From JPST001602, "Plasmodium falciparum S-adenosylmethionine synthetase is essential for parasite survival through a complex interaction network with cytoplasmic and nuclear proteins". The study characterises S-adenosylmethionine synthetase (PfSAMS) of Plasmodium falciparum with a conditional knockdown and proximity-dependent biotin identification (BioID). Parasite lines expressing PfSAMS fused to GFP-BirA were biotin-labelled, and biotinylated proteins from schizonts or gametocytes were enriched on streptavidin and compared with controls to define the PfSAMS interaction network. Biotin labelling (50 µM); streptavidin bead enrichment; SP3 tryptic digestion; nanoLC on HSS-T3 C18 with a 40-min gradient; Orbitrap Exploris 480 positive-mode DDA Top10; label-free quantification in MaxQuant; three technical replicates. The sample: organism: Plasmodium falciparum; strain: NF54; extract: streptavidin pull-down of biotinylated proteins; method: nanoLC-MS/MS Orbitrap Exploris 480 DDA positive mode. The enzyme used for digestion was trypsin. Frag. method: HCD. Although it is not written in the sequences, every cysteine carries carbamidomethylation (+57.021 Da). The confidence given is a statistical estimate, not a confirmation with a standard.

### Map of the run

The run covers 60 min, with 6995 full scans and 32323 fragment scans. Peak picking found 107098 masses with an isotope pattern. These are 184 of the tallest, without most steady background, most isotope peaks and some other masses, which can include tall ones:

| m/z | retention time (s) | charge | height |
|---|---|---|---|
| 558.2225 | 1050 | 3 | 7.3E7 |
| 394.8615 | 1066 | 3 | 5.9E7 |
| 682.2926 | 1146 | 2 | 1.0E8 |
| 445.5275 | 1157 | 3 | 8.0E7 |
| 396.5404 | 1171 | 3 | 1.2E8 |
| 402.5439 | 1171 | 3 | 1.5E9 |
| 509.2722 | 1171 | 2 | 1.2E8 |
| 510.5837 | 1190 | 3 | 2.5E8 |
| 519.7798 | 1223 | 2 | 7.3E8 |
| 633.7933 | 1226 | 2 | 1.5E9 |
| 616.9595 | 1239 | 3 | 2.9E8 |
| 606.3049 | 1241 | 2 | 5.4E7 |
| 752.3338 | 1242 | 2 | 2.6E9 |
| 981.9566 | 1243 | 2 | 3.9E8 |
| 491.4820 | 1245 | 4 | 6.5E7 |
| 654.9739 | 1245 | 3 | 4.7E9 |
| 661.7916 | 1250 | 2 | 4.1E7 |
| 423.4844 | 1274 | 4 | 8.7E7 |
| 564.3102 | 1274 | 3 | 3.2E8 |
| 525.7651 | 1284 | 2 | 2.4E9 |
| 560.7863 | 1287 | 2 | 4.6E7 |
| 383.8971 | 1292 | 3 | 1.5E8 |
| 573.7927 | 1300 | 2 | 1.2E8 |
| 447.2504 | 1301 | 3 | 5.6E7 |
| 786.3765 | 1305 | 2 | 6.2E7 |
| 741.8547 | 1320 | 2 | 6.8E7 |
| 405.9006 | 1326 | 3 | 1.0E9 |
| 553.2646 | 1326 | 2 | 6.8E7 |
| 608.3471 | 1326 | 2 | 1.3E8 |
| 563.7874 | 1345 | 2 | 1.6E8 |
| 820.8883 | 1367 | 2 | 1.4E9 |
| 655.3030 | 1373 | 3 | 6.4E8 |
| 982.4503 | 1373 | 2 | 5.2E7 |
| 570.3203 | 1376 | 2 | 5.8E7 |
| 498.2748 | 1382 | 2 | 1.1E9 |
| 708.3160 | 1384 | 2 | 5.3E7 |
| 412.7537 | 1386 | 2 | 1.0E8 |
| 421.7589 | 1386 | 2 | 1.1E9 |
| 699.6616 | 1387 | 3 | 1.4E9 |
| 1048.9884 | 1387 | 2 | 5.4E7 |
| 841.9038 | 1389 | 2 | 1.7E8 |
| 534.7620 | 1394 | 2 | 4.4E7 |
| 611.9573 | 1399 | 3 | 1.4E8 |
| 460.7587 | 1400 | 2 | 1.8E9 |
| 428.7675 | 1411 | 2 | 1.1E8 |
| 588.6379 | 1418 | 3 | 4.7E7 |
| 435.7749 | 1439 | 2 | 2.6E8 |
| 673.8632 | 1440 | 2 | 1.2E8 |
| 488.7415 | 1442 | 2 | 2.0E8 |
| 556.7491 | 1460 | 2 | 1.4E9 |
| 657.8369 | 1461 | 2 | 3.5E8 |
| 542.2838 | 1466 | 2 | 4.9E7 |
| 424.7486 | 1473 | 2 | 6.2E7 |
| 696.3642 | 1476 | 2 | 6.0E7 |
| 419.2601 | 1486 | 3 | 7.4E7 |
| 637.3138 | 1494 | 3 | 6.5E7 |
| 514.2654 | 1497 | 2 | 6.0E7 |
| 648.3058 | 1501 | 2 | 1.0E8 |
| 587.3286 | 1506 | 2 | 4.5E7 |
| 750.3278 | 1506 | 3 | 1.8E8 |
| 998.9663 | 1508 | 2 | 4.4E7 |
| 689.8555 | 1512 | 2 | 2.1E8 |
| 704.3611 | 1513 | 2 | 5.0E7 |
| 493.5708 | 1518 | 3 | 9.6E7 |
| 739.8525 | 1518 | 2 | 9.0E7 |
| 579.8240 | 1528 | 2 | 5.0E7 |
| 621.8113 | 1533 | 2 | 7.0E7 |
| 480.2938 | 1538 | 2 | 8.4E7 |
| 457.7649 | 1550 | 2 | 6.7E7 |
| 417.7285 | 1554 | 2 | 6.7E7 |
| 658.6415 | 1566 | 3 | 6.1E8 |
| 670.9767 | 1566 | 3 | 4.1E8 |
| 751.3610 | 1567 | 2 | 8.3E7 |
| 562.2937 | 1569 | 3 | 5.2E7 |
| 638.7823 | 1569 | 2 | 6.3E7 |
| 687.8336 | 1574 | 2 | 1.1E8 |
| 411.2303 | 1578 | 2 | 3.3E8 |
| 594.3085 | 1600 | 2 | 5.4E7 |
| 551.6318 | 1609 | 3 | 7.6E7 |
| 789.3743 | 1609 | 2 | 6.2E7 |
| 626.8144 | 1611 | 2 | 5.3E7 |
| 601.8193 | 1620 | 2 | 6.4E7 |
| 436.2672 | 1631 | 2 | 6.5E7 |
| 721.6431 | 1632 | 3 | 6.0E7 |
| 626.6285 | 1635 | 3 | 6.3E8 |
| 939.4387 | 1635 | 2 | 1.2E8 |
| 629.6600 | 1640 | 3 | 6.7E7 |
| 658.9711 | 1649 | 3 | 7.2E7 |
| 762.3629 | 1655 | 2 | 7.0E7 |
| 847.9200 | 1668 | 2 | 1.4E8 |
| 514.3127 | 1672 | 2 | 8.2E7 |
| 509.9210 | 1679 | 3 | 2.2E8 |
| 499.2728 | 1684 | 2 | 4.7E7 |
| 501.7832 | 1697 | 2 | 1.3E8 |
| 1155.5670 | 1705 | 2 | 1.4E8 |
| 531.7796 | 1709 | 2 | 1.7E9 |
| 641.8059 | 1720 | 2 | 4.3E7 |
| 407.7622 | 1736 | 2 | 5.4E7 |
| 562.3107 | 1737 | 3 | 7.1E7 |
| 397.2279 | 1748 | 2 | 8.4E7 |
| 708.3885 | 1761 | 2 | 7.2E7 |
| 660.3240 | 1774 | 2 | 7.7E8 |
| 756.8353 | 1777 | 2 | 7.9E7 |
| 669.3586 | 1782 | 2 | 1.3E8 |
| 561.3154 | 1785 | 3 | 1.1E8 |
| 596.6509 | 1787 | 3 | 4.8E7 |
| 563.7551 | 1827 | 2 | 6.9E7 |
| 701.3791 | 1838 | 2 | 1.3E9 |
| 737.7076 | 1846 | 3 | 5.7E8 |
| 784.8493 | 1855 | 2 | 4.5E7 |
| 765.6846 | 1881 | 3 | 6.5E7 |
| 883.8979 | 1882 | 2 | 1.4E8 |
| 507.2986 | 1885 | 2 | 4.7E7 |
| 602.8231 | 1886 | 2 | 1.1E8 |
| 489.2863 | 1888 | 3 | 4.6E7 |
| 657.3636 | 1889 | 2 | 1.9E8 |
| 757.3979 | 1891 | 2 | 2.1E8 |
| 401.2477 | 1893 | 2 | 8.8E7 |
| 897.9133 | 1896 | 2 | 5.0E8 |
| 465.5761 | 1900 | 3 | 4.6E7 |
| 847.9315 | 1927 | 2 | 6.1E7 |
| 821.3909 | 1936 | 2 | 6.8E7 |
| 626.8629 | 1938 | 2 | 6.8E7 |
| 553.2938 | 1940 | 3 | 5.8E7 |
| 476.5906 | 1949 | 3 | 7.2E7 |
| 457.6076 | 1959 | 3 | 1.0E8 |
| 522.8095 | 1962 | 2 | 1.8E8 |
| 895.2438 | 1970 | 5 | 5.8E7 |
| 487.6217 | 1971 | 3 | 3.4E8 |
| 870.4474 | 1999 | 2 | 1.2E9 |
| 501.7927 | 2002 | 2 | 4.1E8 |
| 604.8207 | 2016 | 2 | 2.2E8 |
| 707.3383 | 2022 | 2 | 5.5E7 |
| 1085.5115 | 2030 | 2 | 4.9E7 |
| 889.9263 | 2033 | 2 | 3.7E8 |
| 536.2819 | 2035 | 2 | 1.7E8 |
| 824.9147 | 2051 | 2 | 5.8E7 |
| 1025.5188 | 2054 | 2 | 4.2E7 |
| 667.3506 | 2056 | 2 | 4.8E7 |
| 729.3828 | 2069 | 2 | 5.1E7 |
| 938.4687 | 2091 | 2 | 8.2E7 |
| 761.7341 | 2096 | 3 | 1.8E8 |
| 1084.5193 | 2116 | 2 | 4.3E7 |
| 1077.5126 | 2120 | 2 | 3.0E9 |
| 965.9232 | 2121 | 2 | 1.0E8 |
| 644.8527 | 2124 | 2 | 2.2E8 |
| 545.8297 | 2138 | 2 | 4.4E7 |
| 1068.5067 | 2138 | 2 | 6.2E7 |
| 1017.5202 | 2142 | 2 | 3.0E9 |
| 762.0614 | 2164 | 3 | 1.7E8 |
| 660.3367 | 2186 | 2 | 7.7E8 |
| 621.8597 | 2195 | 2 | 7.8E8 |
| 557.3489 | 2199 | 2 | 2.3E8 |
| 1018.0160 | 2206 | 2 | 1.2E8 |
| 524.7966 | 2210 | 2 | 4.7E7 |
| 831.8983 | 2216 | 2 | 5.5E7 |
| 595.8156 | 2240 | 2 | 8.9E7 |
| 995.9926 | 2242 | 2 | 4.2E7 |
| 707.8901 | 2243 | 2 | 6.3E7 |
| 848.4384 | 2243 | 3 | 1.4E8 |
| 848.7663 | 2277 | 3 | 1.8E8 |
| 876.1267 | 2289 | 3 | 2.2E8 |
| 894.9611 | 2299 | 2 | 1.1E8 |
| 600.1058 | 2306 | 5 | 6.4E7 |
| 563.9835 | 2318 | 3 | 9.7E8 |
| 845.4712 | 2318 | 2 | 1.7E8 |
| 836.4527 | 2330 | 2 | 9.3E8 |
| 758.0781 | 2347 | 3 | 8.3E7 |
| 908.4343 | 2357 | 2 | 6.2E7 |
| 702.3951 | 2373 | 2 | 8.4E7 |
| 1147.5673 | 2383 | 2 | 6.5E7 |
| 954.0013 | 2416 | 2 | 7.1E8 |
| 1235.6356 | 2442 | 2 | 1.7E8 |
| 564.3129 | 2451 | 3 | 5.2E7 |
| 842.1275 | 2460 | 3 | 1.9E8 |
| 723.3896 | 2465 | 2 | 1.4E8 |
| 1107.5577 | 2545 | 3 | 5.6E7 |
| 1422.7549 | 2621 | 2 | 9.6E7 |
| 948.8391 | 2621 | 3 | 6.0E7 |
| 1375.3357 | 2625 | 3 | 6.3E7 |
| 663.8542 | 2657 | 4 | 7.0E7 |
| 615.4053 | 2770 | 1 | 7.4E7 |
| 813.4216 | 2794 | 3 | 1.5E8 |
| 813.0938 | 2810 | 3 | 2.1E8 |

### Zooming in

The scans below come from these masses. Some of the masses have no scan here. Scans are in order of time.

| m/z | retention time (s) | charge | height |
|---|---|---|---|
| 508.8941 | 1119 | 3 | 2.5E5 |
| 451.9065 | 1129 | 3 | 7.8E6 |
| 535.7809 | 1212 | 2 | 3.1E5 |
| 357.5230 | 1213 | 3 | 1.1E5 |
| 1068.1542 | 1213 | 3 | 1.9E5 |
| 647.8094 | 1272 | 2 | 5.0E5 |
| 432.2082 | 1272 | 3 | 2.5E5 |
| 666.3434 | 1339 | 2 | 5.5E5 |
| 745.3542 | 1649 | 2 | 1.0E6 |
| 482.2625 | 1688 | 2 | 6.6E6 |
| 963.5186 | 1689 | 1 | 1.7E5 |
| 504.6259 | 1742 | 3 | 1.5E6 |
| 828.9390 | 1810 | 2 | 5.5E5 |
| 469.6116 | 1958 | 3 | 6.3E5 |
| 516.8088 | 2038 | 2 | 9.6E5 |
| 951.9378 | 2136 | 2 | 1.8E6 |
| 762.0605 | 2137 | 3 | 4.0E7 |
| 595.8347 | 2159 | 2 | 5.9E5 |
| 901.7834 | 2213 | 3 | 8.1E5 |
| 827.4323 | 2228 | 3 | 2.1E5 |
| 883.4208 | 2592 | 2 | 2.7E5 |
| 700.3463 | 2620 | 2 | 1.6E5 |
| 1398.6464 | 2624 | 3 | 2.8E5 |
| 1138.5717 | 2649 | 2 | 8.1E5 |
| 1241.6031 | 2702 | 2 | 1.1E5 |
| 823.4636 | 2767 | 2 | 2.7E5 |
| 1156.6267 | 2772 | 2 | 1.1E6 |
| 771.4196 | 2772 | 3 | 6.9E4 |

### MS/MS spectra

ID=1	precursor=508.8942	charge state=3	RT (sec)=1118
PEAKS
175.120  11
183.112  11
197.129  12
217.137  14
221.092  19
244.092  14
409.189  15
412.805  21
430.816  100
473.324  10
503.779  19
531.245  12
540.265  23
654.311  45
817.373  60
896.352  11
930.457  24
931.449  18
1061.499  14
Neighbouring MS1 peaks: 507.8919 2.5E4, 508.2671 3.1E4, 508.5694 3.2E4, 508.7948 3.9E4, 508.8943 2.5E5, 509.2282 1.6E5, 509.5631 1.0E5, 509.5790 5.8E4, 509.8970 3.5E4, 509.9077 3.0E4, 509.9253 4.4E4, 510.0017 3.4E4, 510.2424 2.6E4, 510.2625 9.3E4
Candidate sequences: {"YGNEMLYNGHNGR": "99%"}
Fragment ions: y1 at 175.120 | y5 at 540.265 | y6 at 654.311 | y7 at 817.373 | y7^2 at 409.189 | y8 at 930.457 | y9 at 1061.499 | b2 at 221.092 | int(NE) at 244.092

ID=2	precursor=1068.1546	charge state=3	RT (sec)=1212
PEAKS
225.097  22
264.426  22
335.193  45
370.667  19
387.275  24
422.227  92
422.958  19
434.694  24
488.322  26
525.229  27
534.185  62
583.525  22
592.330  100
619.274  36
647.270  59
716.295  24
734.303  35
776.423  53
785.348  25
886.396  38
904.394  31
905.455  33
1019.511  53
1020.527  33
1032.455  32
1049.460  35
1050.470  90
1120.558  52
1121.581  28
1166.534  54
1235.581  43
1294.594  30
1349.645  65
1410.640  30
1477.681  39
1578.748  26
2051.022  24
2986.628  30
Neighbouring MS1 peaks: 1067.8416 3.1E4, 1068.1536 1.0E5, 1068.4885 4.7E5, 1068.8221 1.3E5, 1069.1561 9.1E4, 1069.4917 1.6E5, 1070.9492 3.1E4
Candidate sequences: {"HSSSTTTTTYVQDTNTQNDTNENSSTIVR": "99%"}
Fragment ions: y3 at 387.275 | y4 at 488.322 | y7 at 776.423 | y8 at 905.455 | y9 at 1019.511 | y10 at 1120.558 | y11 at 1235.581 | y12 at 1349.645 | y13 at 1477.681 | y14 at 1578.748 | b2 at 225.097 | b9 at 904.394 | b11 at 1166.534 | b12 at 1294.594 | b8-H2O at 785.348 | b9-H2O at 886.396 | b10-H2O at 1049.460 | b10-H2O^2 at 525.229

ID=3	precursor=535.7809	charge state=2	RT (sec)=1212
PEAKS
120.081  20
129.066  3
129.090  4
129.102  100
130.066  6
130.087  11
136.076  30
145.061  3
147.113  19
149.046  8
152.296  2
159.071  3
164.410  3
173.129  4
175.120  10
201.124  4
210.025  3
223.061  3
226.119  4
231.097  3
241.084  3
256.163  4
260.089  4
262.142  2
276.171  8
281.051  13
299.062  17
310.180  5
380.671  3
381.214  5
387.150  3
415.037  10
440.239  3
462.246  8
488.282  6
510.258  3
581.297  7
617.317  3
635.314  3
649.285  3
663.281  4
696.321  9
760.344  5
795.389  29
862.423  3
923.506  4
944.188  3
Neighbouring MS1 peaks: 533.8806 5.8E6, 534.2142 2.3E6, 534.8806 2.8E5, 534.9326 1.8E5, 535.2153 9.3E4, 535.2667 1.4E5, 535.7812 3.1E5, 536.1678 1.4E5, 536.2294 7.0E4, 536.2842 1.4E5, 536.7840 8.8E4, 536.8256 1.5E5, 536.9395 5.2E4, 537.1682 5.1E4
Candidate sequences: {"FKVDAEAYK": "99%"}
Fragment ions: y1 at 147.113 | y2 at 310.180 | y3 at 381.214 | y4 at 510.258 | y5 at 581.297 | y6 at 696.321 | y7 at 795.389 | y8^2 at 462.246 | b2 at 276.171 | y1-H2O at 129.102 | y1-NH3 at 130.087 | int(DAEA) at 387.150 | imm(F) at 120.081 | imm(Y) at 136.076

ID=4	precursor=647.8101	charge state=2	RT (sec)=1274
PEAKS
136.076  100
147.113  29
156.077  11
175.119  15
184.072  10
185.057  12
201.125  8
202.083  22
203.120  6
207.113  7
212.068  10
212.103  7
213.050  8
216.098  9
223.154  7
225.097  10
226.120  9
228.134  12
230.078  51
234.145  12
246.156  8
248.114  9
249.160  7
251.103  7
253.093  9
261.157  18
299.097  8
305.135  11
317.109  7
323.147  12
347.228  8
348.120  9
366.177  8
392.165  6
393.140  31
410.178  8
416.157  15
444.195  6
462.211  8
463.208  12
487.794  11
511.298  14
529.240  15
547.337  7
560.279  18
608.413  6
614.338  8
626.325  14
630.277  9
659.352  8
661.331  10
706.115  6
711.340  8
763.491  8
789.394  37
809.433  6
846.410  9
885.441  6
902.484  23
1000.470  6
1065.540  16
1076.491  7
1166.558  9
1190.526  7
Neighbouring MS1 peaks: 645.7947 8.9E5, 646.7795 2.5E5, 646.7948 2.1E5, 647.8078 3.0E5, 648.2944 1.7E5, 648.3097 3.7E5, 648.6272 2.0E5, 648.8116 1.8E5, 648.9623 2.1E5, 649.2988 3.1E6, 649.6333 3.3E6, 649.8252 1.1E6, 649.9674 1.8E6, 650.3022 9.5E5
Candidate sequences: {"NDYLYDHINK": "99%"}
Fragment ions: y1 at 147.113 | y2 at 261.157 | y4 at 511.298 | y5 at 626.325 | y6 at 789.394 | y7 at 902.484 | y8 at 1065.540 | b2 at 230.078 | b3 at 393.140 | y7-NH3 at 885.441 | b2-H2O at 212.068 | b2-NH3 at 213.050 | a2 at 202.083 | int(DH-CO) at 225.097 | int(IN) at 228.134 | int(DH) at 253.093 | int(DHI) at 366.177 | int(YDH) at 416.157 | int(LYDH) at 529.240 | imm(Y) at 136.076

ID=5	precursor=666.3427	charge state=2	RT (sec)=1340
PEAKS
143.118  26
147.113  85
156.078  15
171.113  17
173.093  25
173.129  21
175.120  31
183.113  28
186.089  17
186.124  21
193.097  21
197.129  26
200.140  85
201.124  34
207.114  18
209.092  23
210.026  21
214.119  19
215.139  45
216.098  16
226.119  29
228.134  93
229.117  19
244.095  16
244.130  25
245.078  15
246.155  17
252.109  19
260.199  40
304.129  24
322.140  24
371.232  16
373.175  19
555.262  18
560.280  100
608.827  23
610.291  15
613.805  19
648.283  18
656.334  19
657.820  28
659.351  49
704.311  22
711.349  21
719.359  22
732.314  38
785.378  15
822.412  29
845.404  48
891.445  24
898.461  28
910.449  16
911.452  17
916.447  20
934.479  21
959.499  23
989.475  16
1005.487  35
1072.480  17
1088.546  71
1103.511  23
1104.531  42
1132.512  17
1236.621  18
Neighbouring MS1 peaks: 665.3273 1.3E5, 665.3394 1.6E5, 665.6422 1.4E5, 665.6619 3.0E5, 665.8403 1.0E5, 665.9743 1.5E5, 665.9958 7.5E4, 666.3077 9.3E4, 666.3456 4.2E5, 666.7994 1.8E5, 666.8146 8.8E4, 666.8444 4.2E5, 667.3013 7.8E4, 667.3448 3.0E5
Candidate sequences: {"DKENDIEVEIK": "99%"}
Fragment ions: y1 at 147.113 | y2 at 260.199 | y8 at 959.499 | y9 at 1088.546 | y10^2 at 608.827 | b2 at 244.130 | b3 at 373.175 | b9 at 1072.480 | y3-H2O at 371.232 | b2-H2O at 226.119 | precursor-NH3^2 at 657.820

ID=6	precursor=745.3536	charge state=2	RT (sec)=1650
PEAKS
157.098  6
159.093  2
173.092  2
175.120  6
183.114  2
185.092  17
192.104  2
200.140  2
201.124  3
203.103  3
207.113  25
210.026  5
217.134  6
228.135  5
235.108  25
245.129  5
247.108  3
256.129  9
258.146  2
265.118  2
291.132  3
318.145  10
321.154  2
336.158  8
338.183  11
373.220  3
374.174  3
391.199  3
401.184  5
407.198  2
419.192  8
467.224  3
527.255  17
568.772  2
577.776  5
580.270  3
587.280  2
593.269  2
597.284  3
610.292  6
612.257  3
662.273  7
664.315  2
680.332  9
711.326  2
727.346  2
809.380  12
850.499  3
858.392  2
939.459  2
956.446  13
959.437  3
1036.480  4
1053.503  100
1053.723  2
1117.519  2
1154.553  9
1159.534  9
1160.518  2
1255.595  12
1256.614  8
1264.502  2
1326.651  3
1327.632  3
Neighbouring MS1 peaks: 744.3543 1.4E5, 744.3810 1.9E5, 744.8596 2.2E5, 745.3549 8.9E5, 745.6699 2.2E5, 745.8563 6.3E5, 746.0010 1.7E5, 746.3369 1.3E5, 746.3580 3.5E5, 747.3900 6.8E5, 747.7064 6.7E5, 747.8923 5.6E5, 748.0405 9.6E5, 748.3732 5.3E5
Candidate sequences: {"YATTPFENVEYR": "99%"}
Fragment ions: y1 at 175.120 | y2 at 338.183 | y3 at 467.224 | y5 at 680.332 | y6 at 809.380 | y7 at 956.446 | y8 at 1053.503 | y8^2 at 527.255 | y9 at 1154.553 | y9^2 at 577.776 | y10 at 1255.595 | y11 at 1326.651 | b2 at 235.108 | b3 at 336.158 | y2-NH3 at 321.154 | y8-NH3 at 1036.480 | y9-H2O^2 at 568.772 | b3-H2O at 318.145 | b4-H2O at 419.192 | a2 at 207.113 | int(AT) at 173.092 | int(TT-H2O) at 185.092 | int(TT) at 203.103 | int(PF-CO) at 217.134 | int(PF) at 245.129 | int(PFE) at 374.174 | int(PFENV) at 587.280

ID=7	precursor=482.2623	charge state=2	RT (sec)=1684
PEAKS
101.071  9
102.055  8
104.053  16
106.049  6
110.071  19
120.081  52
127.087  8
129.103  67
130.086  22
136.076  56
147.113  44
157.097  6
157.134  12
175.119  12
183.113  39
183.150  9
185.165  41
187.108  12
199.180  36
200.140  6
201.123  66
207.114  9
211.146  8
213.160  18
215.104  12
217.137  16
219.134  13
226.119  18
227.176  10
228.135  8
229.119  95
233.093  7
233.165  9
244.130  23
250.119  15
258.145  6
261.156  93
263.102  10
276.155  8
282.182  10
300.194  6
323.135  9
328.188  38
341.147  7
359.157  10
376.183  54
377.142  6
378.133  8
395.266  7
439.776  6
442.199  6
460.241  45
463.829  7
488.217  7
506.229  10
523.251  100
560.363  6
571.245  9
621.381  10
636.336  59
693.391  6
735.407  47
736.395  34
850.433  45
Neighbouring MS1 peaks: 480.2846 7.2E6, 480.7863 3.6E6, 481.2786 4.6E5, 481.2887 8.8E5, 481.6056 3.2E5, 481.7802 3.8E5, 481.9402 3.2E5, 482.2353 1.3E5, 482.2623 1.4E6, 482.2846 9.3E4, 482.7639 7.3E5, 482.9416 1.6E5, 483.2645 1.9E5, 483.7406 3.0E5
Candidate sequences: {"LDVIFDNK": "99%"}
Fragment ions: y1 at 147.113 | y2 at 261.156 | y3 at 376.183 | y4 at 523.251 | y5 at 636.336 | y6 at 735.407 | y7 at 850.433 | b2 at 229.119 | b3 at 328.188 | y1-H2O at 129.103 | y1-NH3 at 130.086 | y2-NH3 at 244.130 | y3-NH3 at 359.157 | y4-NH3 at 506.229 | a2 at 201.123 | a3 at 300.194 | int(VI-CO) at 185.165 | int(DV-CO) at 187.108 | int(VI) at 213.160 | int(DV) at 215.104 | int(FD) at 263.102 | imm(F) at 120.081

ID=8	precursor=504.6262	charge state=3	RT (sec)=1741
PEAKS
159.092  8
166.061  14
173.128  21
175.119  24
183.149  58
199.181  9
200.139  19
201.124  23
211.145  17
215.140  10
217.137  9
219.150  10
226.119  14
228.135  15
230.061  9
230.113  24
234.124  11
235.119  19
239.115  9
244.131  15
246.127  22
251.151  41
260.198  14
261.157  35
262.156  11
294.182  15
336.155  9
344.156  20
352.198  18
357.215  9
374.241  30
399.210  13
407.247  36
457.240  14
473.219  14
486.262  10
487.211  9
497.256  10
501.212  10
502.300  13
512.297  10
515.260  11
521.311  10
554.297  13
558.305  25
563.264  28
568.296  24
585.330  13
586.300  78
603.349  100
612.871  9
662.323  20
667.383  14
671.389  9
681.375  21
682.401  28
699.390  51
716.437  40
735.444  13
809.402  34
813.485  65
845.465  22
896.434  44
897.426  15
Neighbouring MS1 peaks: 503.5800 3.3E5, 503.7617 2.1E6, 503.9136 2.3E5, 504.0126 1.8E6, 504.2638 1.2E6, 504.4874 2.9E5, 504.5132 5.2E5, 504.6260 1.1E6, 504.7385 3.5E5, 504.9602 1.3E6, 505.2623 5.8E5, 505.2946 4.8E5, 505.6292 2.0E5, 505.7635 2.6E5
Candidate sequences: {"LHTYALPITQNIK": "99%"}
Fragment ions: y2 at 260.198 | y3 at 374.241 | y4 at 502.300 | y5 at 603.349 | y6 at 716.437 | y7 at 813.485 | y7^2 at 407.247 | b2 at 251.151 | b3 at 352.198 | b4 at 515.260 | b5 at 586.300 | b6 at 699.390 | y3-NH3 at 357.215 | b4-H2O at 497.256 | b6-H2O at 681.375 | a5 at 558.305 | a6 at 671.389 | int(LP-CO) at 183.149 | int(NI-CO) at 200.139 | int(LP) at 211.145 | int(IT) at 215.140 | int(NI) at 228.135 | int(TQ) at 230.113 | int(HT) at 239.115 | int(TYA) at 336.155 | int(TQN) at 344.156 | int(ITQN) at 457.240 | int(HTYA) at 473.219 | int(PITQN) at 554.297 | int(PITQNI) at 667.383

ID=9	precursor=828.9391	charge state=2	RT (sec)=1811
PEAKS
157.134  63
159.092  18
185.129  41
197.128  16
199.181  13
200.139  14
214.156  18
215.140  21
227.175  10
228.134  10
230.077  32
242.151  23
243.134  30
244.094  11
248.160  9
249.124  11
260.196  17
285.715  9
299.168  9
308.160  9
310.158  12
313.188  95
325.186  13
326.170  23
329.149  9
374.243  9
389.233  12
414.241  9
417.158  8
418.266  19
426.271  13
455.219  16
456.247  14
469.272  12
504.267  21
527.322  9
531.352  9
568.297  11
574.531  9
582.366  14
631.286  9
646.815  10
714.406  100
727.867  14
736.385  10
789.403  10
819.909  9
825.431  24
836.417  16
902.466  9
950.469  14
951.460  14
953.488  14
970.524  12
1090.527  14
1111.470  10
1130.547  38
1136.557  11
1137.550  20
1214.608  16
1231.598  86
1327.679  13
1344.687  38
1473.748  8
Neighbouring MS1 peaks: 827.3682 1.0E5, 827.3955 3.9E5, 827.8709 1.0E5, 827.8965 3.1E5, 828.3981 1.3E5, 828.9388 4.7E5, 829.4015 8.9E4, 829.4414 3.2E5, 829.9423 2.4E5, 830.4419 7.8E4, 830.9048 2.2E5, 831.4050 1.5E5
Candidate sequences: {"AIQITCQQPLDELK": "99%"}
Fragment ions: y2 at 260.196 | y3 at 389.233 | y4 at 504.267 | y6 at 714.406 | y8 at 970.524 | y9 at 1130.547 | y10 at 1231.598 | y11 at 1344.687 | b2 at 185.129 | b3 at 313.188 | b4 at 426.271 | b5 at 527.322 | y7-NH3 at 825.431 | y8-NH3 at 953.488 | y11-NH3 at 1327.679 | y12-H2O^2 at 727.867 | a2 at 157.134 | int(IT-H2O) at 197.128 | int(IQ-CO) at 214.156 | int(IT) at 215.140 | int(IQ) at 242.151 | int(EL) at 243.134 | int(PLD) at 326.170 | int(CQQ) at 417.158 | int(PLDEL) at 568.297

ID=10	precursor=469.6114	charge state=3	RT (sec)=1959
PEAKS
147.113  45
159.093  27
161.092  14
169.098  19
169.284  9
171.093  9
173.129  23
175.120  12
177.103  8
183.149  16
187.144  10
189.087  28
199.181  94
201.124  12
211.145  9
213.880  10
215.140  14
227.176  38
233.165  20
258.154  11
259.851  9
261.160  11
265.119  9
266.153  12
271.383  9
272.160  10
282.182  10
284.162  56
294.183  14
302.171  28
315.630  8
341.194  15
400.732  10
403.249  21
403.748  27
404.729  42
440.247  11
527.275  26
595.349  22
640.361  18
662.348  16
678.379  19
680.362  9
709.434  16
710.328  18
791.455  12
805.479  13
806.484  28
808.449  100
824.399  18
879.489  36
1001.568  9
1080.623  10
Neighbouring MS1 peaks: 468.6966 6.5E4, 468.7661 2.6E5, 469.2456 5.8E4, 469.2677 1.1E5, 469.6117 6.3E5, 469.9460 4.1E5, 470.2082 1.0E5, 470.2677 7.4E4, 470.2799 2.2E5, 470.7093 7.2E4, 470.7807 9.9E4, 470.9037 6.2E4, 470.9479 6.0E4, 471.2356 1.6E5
Candidate sequences: {"IITSIAPAIWGHK": "99%"}
Fragment ions: y1 at 147.113 | y3 at 341.194 | y4 at 527.275 | y5 at 640.361 | y7 at 808.449 | y7^2 at 404.729 | y8 at 879.489 | y8^2 at 440.247 | b2 at 227.176 | a2 at 199.181 | int(TS-CO) at 161.092 | int(AP) at 169.098 | int(SI-CO) at 173.129 | int(IT-CO) at 187.144 | int(TS) at 189.087 | int(SI) at 201.124 | int(IT) at 215.140 | int(SIA) at 272.160 | int(IAP) at 282.182 | int(ITS-H2O) at 284.162 | int(ITS) at 302.171 | int(PAIWGH) at 662.348 | imm(W) at 159.093

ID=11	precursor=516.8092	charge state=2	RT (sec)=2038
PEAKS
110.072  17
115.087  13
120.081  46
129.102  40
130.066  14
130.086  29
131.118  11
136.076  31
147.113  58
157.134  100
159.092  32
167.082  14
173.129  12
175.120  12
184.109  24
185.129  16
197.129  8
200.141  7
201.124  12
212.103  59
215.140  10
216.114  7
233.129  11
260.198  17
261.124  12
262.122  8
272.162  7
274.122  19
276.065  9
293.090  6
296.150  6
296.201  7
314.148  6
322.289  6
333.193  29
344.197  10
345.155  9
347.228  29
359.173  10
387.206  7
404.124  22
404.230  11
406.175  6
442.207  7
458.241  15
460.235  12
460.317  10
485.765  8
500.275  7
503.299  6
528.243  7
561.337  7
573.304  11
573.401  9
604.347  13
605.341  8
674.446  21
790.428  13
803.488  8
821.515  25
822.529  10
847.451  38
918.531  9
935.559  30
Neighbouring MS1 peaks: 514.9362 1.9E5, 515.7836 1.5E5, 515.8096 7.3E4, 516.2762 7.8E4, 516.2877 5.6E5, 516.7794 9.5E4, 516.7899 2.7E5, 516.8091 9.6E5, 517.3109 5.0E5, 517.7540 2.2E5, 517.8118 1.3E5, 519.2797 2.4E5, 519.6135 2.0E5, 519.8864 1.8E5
Candidate sequences: {"PNFTLISIK": "99%"}
Fragment ions: y1 at 147.113 | y2 at 260.198 | y3 at 347.228 | y4 at 460.317 | y5 at 573.401 | y6 at 674.446 | y7 at 821.515 | y8 at 935.559 | b2 at 212.103 | b3 at 359.173 | b5 at 573.304 | y1-H2O at 129.102 | y1-NH3 at 130.086 | y8-NH3 at 918.531 | b4-H2O at 442.207 | a2 at 184.109 | imm(F) at 120.081

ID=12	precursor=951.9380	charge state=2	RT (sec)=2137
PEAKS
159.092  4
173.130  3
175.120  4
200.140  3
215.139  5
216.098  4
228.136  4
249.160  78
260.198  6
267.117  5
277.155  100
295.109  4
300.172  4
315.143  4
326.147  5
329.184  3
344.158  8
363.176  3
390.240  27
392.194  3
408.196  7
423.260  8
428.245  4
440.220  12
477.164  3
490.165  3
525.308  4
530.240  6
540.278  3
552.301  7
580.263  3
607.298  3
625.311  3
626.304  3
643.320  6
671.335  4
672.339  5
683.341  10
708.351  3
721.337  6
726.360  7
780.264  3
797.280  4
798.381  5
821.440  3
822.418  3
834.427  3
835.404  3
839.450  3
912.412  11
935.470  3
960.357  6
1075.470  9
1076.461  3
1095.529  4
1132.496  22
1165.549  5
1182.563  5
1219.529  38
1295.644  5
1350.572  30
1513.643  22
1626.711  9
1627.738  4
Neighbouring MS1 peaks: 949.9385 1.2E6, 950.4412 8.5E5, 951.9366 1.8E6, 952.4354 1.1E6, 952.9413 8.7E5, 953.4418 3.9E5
Candidate sequences: {"IYLYMSGYNDMEYIK": "99%"}
Fragment ions: y2 at 260.198 | y3 at 423.260 | y4 at 552.301 | y5 at 683.341 | y6 at 798.381 | y7 at 912.412 | y8 at 1075.470 | y9 at 1132.496 | y10 at 1219.529 | y11 at 1350.572 | y12 at 1513.643 | y13 at 1626.711 | b2 at 277.155 | b3 at 390.240 | a2 at 249.160 | int(YM-CO) at 267.117 | int(YM) at 295.109 | int(LYM) at 408.196 | int(YLY) at 440.220

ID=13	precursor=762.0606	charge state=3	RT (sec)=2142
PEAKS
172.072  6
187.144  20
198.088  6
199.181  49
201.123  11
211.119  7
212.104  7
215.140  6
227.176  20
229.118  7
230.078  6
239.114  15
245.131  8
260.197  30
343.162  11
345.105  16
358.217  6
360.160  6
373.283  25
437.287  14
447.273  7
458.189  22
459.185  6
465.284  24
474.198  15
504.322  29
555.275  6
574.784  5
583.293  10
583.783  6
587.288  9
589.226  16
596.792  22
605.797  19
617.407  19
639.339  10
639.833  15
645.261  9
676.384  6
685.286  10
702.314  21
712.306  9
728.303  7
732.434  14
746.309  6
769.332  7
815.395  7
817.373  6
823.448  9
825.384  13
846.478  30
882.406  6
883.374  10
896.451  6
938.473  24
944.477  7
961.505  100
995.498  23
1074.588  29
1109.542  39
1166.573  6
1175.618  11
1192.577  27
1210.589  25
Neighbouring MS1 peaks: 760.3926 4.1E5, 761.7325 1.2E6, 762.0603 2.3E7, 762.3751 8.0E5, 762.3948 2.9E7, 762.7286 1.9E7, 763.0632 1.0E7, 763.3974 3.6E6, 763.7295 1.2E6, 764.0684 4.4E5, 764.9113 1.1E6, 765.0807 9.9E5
Candidate sequences: unknown

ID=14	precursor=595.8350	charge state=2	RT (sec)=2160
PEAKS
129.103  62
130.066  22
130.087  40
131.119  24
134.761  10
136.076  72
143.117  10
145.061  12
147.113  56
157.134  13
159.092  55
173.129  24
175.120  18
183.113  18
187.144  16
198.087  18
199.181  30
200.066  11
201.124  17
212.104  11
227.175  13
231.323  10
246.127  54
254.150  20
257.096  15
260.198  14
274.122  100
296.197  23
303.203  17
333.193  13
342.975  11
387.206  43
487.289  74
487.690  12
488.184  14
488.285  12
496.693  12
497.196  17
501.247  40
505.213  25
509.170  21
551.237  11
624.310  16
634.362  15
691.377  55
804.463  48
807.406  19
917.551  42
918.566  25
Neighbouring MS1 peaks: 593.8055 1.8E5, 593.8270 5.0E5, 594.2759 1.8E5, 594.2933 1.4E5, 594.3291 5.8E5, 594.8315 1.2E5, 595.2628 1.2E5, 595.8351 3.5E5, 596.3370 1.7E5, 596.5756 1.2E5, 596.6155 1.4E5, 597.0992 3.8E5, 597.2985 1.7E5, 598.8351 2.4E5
Candidate sequences: {"ICLIGFPSVGK": "99%"}
Fragment ions: y1 at 147.113 | y3 at 303.203 | y5 at 487.289 | y6 at 634.362 | y7 at 691.377 | y8 at 804.463 | y9 at 917.551 | b2 at 274.122 | b3 at 387.206 | y1-H2O at 129.103 | y1-NH3 at 130.087 | a2 at 246.127 | int(LI-CO) at 199.181 | int(LI) at 227.175

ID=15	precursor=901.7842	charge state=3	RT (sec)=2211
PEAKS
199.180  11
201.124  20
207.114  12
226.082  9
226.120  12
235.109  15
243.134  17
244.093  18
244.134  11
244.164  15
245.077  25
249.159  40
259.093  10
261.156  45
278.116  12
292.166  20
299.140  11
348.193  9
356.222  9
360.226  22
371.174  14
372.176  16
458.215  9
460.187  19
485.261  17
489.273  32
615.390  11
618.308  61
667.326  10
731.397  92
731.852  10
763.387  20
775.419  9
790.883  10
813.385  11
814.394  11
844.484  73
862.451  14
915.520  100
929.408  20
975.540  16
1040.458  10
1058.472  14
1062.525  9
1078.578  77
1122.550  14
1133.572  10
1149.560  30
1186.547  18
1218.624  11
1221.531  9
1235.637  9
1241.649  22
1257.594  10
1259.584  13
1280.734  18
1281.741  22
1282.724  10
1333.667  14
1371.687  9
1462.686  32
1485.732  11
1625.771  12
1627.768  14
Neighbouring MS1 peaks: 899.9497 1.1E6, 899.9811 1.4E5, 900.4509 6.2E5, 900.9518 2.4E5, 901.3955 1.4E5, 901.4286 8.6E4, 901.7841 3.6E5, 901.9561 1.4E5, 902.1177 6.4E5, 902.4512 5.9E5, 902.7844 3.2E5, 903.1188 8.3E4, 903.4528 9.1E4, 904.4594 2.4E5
Candidate sequences: {"LYKPICSLNEDEYYALIEEVNK": "99%"}
Fragment ions: y2 at 261.156 | y3 at 360.226 | y4 at 489.273 | y5 at 618.308 | y6 at 731.397 | y7 at 844.484 | y8 at 915.520 | y9 at 1078.578 | y10 at 1241.649 | y12 at 1485.732 | b5 at 615.390 | b6 at 775.419 | b7 at 862.451 | b8 at 975.540 | b10 at 1218.624 | b11 at 1333.667 | b11^2 at 667.326 | b12 at 1462.686 | b12^2 at 731.852 | b13 at 1625.771 | b13^2 at 813.385 | y2-NH3 at 244.134 | a2 at 249.159 | int(SL) at 201.124 | int(YA-CO) at 207.114 | int(NE-H2O) at 226.082 | int(YA) at 235.109 | int(IE) at 243.134 | int(NE) at 244.093 | int(ED) at 245.077 | int(EE) at 259.093 | int(YK) at 292.166 | int(YAL) at 348.193 | int(LIE) at 356.222 | int(PIC) at 371.174 | int(IEE) at 372.176 | int(LIEE) at 485.261

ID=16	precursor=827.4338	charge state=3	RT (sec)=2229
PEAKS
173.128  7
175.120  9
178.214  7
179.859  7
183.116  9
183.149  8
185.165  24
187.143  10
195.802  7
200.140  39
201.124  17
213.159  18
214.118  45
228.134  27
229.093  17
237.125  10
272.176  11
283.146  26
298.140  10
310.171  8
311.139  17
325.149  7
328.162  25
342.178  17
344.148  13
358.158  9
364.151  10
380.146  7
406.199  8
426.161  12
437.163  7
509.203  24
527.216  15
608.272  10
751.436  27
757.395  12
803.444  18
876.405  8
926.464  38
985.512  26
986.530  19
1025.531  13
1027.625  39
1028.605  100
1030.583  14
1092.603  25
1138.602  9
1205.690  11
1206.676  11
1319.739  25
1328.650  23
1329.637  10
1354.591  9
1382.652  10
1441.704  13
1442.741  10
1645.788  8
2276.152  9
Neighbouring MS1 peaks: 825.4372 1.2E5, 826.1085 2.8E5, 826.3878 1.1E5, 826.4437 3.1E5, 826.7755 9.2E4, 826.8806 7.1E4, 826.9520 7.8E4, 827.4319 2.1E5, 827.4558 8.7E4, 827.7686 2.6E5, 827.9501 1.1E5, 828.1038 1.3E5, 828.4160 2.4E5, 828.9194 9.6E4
Candidate sequences: {"VNNINTYDNININNIFTDIKK": "90%"}
Fragment ions: y6 at 751.436 | y9 at 1092.603 | y10 at 1205.690 | y11 at 1319.739 | b2 at 214.118 | b3 at 328.162 | b3-NH3 at 311.139

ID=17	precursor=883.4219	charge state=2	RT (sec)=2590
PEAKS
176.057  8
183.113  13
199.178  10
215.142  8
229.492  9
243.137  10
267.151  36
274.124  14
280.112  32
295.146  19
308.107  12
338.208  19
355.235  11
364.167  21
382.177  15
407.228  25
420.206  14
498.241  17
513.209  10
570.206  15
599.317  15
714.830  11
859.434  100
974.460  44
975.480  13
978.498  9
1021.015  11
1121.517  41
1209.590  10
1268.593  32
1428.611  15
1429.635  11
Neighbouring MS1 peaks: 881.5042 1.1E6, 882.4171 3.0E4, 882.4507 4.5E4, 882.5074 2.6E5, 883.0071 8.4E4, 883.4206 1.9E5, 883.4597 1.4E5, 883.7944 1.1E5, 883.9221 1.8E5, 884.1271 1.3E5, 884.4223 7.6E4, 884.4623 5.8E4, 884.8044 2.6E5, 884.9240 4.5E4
Candidate sequences: {"(-17.03)-QIICFFDPYHDSIK": "90%"}
Fragment ions: y5 at 599.317 | y7 at 859.434 | y8 at 974.460 | y9 at 1121.517 | y10 at 1268.593 | y11 at 1428.611 | y11^2 at 714.830 | b3 at 338.208 | b4 at 498.241 | int(FF-CO) at 267.151 | int(IC) at 274.124 | int(CF-CO) at 280.112 | int(FF) at 295.146 | int(CF) at 308.107 | int(DPYH) at 513.209 | int(CFFD) at 570.206

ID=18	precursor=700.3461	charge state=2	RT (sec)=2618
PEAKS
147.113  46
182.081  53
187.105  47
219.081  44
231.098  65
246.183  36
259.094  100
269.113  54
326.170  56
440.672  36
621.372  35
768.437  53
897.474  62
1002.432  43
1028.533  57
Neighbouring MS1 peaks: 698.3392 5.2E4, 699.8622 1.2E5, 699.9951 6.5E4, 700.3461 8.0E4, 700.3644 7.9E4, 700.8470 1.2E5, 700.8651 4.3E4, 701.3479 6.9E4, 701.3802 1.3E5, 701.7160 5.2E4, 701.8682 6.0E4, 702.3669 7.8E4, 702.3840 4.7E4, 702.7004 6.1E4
Candidate sequences: {"EEIMEFVDFLK": "99%"}
Fragment ions: y1 at 147.113 | y5 at 621.372 | y6 at 768.437 | y7 at 897.474 | b2 at 259.094 | a2 at 231.098

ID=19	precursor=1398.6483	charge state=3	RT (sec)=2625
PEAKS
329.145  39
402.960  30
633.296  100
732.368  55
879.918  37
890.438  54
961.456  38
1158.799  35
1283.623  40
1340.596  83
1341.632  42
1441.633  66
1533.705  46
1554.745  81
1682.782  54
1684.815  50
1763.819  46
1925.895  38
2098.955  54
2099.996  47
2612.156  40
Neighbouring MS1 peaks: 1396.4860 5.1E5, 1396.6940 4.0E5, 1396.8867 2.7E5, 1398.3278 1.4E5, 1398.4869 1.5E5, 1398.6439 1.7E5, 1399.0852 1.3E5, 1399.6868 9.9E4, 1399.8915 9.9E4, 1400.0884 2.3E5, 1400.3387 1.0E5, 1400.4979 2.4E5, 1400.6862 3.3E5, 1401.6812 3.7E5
Candidate sequences: no peptide assigned

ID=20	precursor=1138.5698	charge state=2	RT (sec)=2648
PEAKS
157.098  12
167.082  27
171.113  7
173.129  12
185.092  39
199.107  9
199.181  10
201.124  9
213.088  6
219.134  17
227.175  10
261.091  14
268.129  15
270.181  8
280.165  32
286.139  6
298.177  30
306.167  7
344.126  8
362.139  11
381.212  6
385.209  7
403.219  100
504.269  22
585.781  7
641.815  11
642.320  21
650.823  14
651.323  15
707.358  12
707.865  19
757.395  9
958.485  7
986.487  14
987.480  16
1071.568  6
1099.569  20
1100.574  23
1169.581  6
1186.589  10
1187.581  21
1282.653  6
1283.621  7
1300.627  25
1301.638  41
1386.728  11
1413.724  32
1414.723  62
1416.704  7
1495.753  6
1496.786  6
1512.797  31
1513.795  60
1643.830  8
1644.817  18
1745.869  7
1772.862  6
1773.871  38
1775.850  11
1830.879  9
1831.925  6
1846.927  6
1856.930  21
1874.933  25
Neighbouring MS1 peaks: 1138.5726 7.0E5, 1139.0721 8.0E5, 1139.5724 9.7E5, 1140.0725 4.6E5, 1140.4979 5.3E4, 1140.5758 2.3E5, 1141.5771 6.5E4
Candidate sequences: {"ILTQMFDHLSNIVMETPSIS": "99%"}
Fragment ions: y2 at 219.134 | y3 at 306.167 | y4 at 403.219 | y5 at 504.269 | b2 at 227.175 | b8 at 986.487 | b9 at 1099.569 | b10 at 1186.589 | b11 at 1300.627 | b11^2 at 650.823 | b12 at 1413.724 | b12^2 at 707.358 | b13 at 1512.797 | b14 at 1643.830 | b15 at 1772.862 | y2-H2O at 201.124 | y4-H2O at 385.209 | y9-H2O at 958.485 | b10-NH3 at 1169.581 | b11-NH3 at 1283.621 | b11-H2O^2 at 641.815 | b11-NH3^2 at 642.320 | b13-NH3 at 1495.753 | a2 at 199.181 | a9 at 1071.568 | int(TPS-H2O) at 268.129 | int(PSI-H2O) at 280.165 | int(TPS) at 286.139 | int(PSI) at 298.177 | int(MET-H2O) at 344.126 | int(MET) at 362.139 | b11^2 iso1 at 651.323 | b12^2 iso1 at 707.865 | b9 iso1 at 1100.574

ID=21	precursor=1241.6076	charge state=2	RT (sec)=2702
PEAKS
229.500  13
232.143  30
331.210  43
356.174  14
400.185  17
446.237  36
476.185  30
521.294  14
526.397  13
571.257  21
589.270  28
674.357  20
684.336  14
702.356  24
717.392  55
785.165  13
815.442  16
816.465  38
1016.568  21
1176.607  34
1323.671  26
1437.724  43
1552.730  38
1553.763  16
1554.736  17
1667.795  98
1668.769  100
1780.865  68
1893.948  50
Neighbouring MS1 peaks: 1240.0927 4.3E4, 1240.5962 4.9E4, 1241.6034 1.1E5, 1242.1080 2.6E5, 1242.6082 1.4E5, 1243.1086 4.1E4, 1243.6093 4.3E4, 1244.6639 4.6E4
Candidate sequences: {"GASEMILIDDNFCTVVSAIDVGR": "99%"}
Fragment ions: y2 at 232.143 | y3 at 331.210 | y4 at 446.237 | y7 at 717.392 | y8 at 816.465 | y10 at 1016.568 | y11 at 1176.607 | y12 at 1323.671 | y13 at 1437.724 | y14 at 1552.730 | y15 at 1667.795 | y16 at 1780.865 | y17 at 1893.948 | b5 at 476.185 | b6 at 589.270 | b7 at 702.356 | b8 at 815.442 | b6-H2O at 571.257 | b7-H2O at 684.336 | a7 at 674.357

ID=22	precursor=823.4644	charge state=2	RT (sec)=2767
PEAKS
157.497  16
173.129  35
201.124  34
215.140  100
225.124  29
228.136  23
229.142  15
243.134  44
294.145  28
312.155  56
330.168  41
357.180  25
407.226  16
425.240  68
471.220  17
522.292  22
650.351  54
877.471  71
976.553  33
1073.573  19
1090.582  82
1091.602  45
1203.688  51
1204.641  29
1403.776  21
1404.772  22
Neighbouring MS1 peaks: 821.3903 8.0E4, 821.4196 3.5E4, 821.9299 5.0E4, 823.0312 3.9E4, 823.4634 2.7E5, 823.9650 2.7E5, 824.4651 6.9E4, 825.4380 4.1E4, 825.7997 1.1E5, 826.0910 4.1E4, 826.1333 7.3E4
Candidate sequences: {"EISLLNVNIQDIFK": "99%"}
Fragment ions: y4 at 522.292 | y5 at 650.351 | y7 at 877.471 | y8 at 976.553 | y9 at 1090.582 | y10 at 1203.688 | y12 at 1403.776 | b2 at 243.134 | b3 at 330.168 | y9-NH3 at 1073.573 | b2-H2O at 225.124 | b3-H2O at 312.155 | b4-H2O at 425.240 | a2 at 215.140 | int(IS-CO) at 173.129 | int(IS) at 201.124 | int(LN) at 228.136 | int(IQD) at 357.180 | int(NIQD) at 471.220 | y12 iso1 at 1404.772

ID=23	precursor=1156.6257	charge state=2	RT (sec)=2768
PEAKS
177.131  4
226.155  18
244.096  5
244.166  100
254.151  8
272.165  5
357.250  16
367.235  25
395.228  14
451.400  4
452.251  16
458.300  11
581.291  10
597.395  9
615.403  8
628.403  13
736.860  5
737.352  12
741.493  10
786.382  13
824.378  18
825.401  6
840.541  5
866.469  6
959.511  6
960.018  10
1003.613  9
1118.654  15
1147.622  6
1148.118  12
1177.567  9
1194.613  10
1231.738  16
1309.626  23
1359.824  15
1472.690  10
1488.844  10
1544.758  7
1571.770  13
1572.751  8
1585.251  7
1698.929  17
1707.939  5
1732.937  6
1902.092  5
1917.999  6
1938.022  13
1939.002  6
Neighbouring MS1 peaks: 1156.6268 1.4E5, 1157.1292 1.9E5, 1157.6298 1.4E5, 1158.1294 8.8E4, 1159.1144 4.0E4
Candidate sequences: {"(-17.03)-QGLLGENEEKLDYVLGLTLPK": "99%"}
Fragment ions: y2 at 244.166 | y3 at 357.250 | y4 at 458.300 | y6 at 628.403 | y7 at 741.493 | y8 at 840.541 | y9 at 1003.613 | y10 at 1118.654 | y11 at 1231.738 | y12 at 1359.824 | y13 at 1488.844 | y15^2 at 866.469 | y17 at 1917.999 | y17^2 at 959.511 | b4 at 395.228 | b5 at 452.251 | b6 at 581.291 | b8 at 824.378 | b11 at 1194.613 | b12 at 1309.626 | b13 at 1472.690 | b13^2 at 736.860 | b14 at 1571.770 | b14^2 at 786.382 | y2-H2O at 226.155 | b11-NH3 at 1177.567 | b18-H2O at 1938.022 | b18-NH3 at 1939.002 | a3 at 254.151 | a4 at 367.235 | precursor-H2O^2 at 1147.622 | precursor-NH3^2 at 1148.118 | y17^2 iso1 at 960.018

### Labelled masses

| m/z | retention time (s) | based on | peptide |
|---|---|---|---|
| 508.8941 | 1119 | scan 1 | YGNEMLYNGHNGR |
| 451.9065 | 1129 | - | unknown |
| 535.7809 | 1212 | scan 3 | FKVDAEAYK |
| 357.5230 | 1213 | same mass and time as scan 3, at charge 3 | FKVDAEAYK |
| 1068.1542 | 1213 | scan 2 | HSSSTTTTTYVQDTNTQNDTNENSSTIVR |
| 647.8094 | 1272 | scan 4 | NDYLYDHINK |
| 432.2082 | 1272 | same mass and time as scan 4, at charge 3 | NDYLYDHINK |
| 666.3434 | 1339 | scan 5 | DKENDIEVEIK |
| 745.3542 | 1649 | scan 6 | YATTPFENVEYR |
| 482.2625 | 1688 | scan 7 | LDVIFDNK |
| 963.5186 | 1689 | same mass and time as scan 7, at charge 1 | LDVIFDNK |
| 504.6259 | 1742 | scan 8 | LHTYALPITQNIK |
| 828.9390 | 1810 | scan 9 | AIQITCQQPLDELK |
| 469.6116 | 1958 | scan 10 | IITSIAPAIWGHK |
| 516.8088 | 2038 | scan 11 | PNFTLISIK |
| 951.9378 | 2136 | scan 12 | IYLYMSGYNDMEYIK |
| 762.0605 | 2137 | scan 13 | unknown |
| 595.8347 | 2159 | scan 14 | ICLIGFPSVGK |
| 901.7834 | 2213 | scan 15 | LYKPICSLNEDEYYALIEEVNK |
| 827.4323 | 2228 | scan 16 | VNNINTYDNININNIFTDIKK |
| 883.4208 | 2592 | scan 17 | (-17.03)-QIICFFDPYHDSIK |
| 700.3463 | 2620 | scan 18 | EEIMEFVDFLK |
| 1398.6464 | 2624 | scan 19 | unknown |
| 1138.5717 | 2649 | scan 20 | ILTQMFDHLSNIVMETPSIS |
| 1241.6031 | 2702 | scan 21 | GASEMILIDDNFCTVVSAIDVGR |
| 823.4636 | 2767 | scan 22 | EISLLNVNIQDIFK |
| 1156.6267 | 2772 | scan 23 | (-17.03)-QGLLGENEEKLDYVLGLTLPK |
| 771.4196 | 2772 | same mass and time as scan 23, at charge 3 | (-17.03)-QGLLGENEEKLDYVLGLTLPK |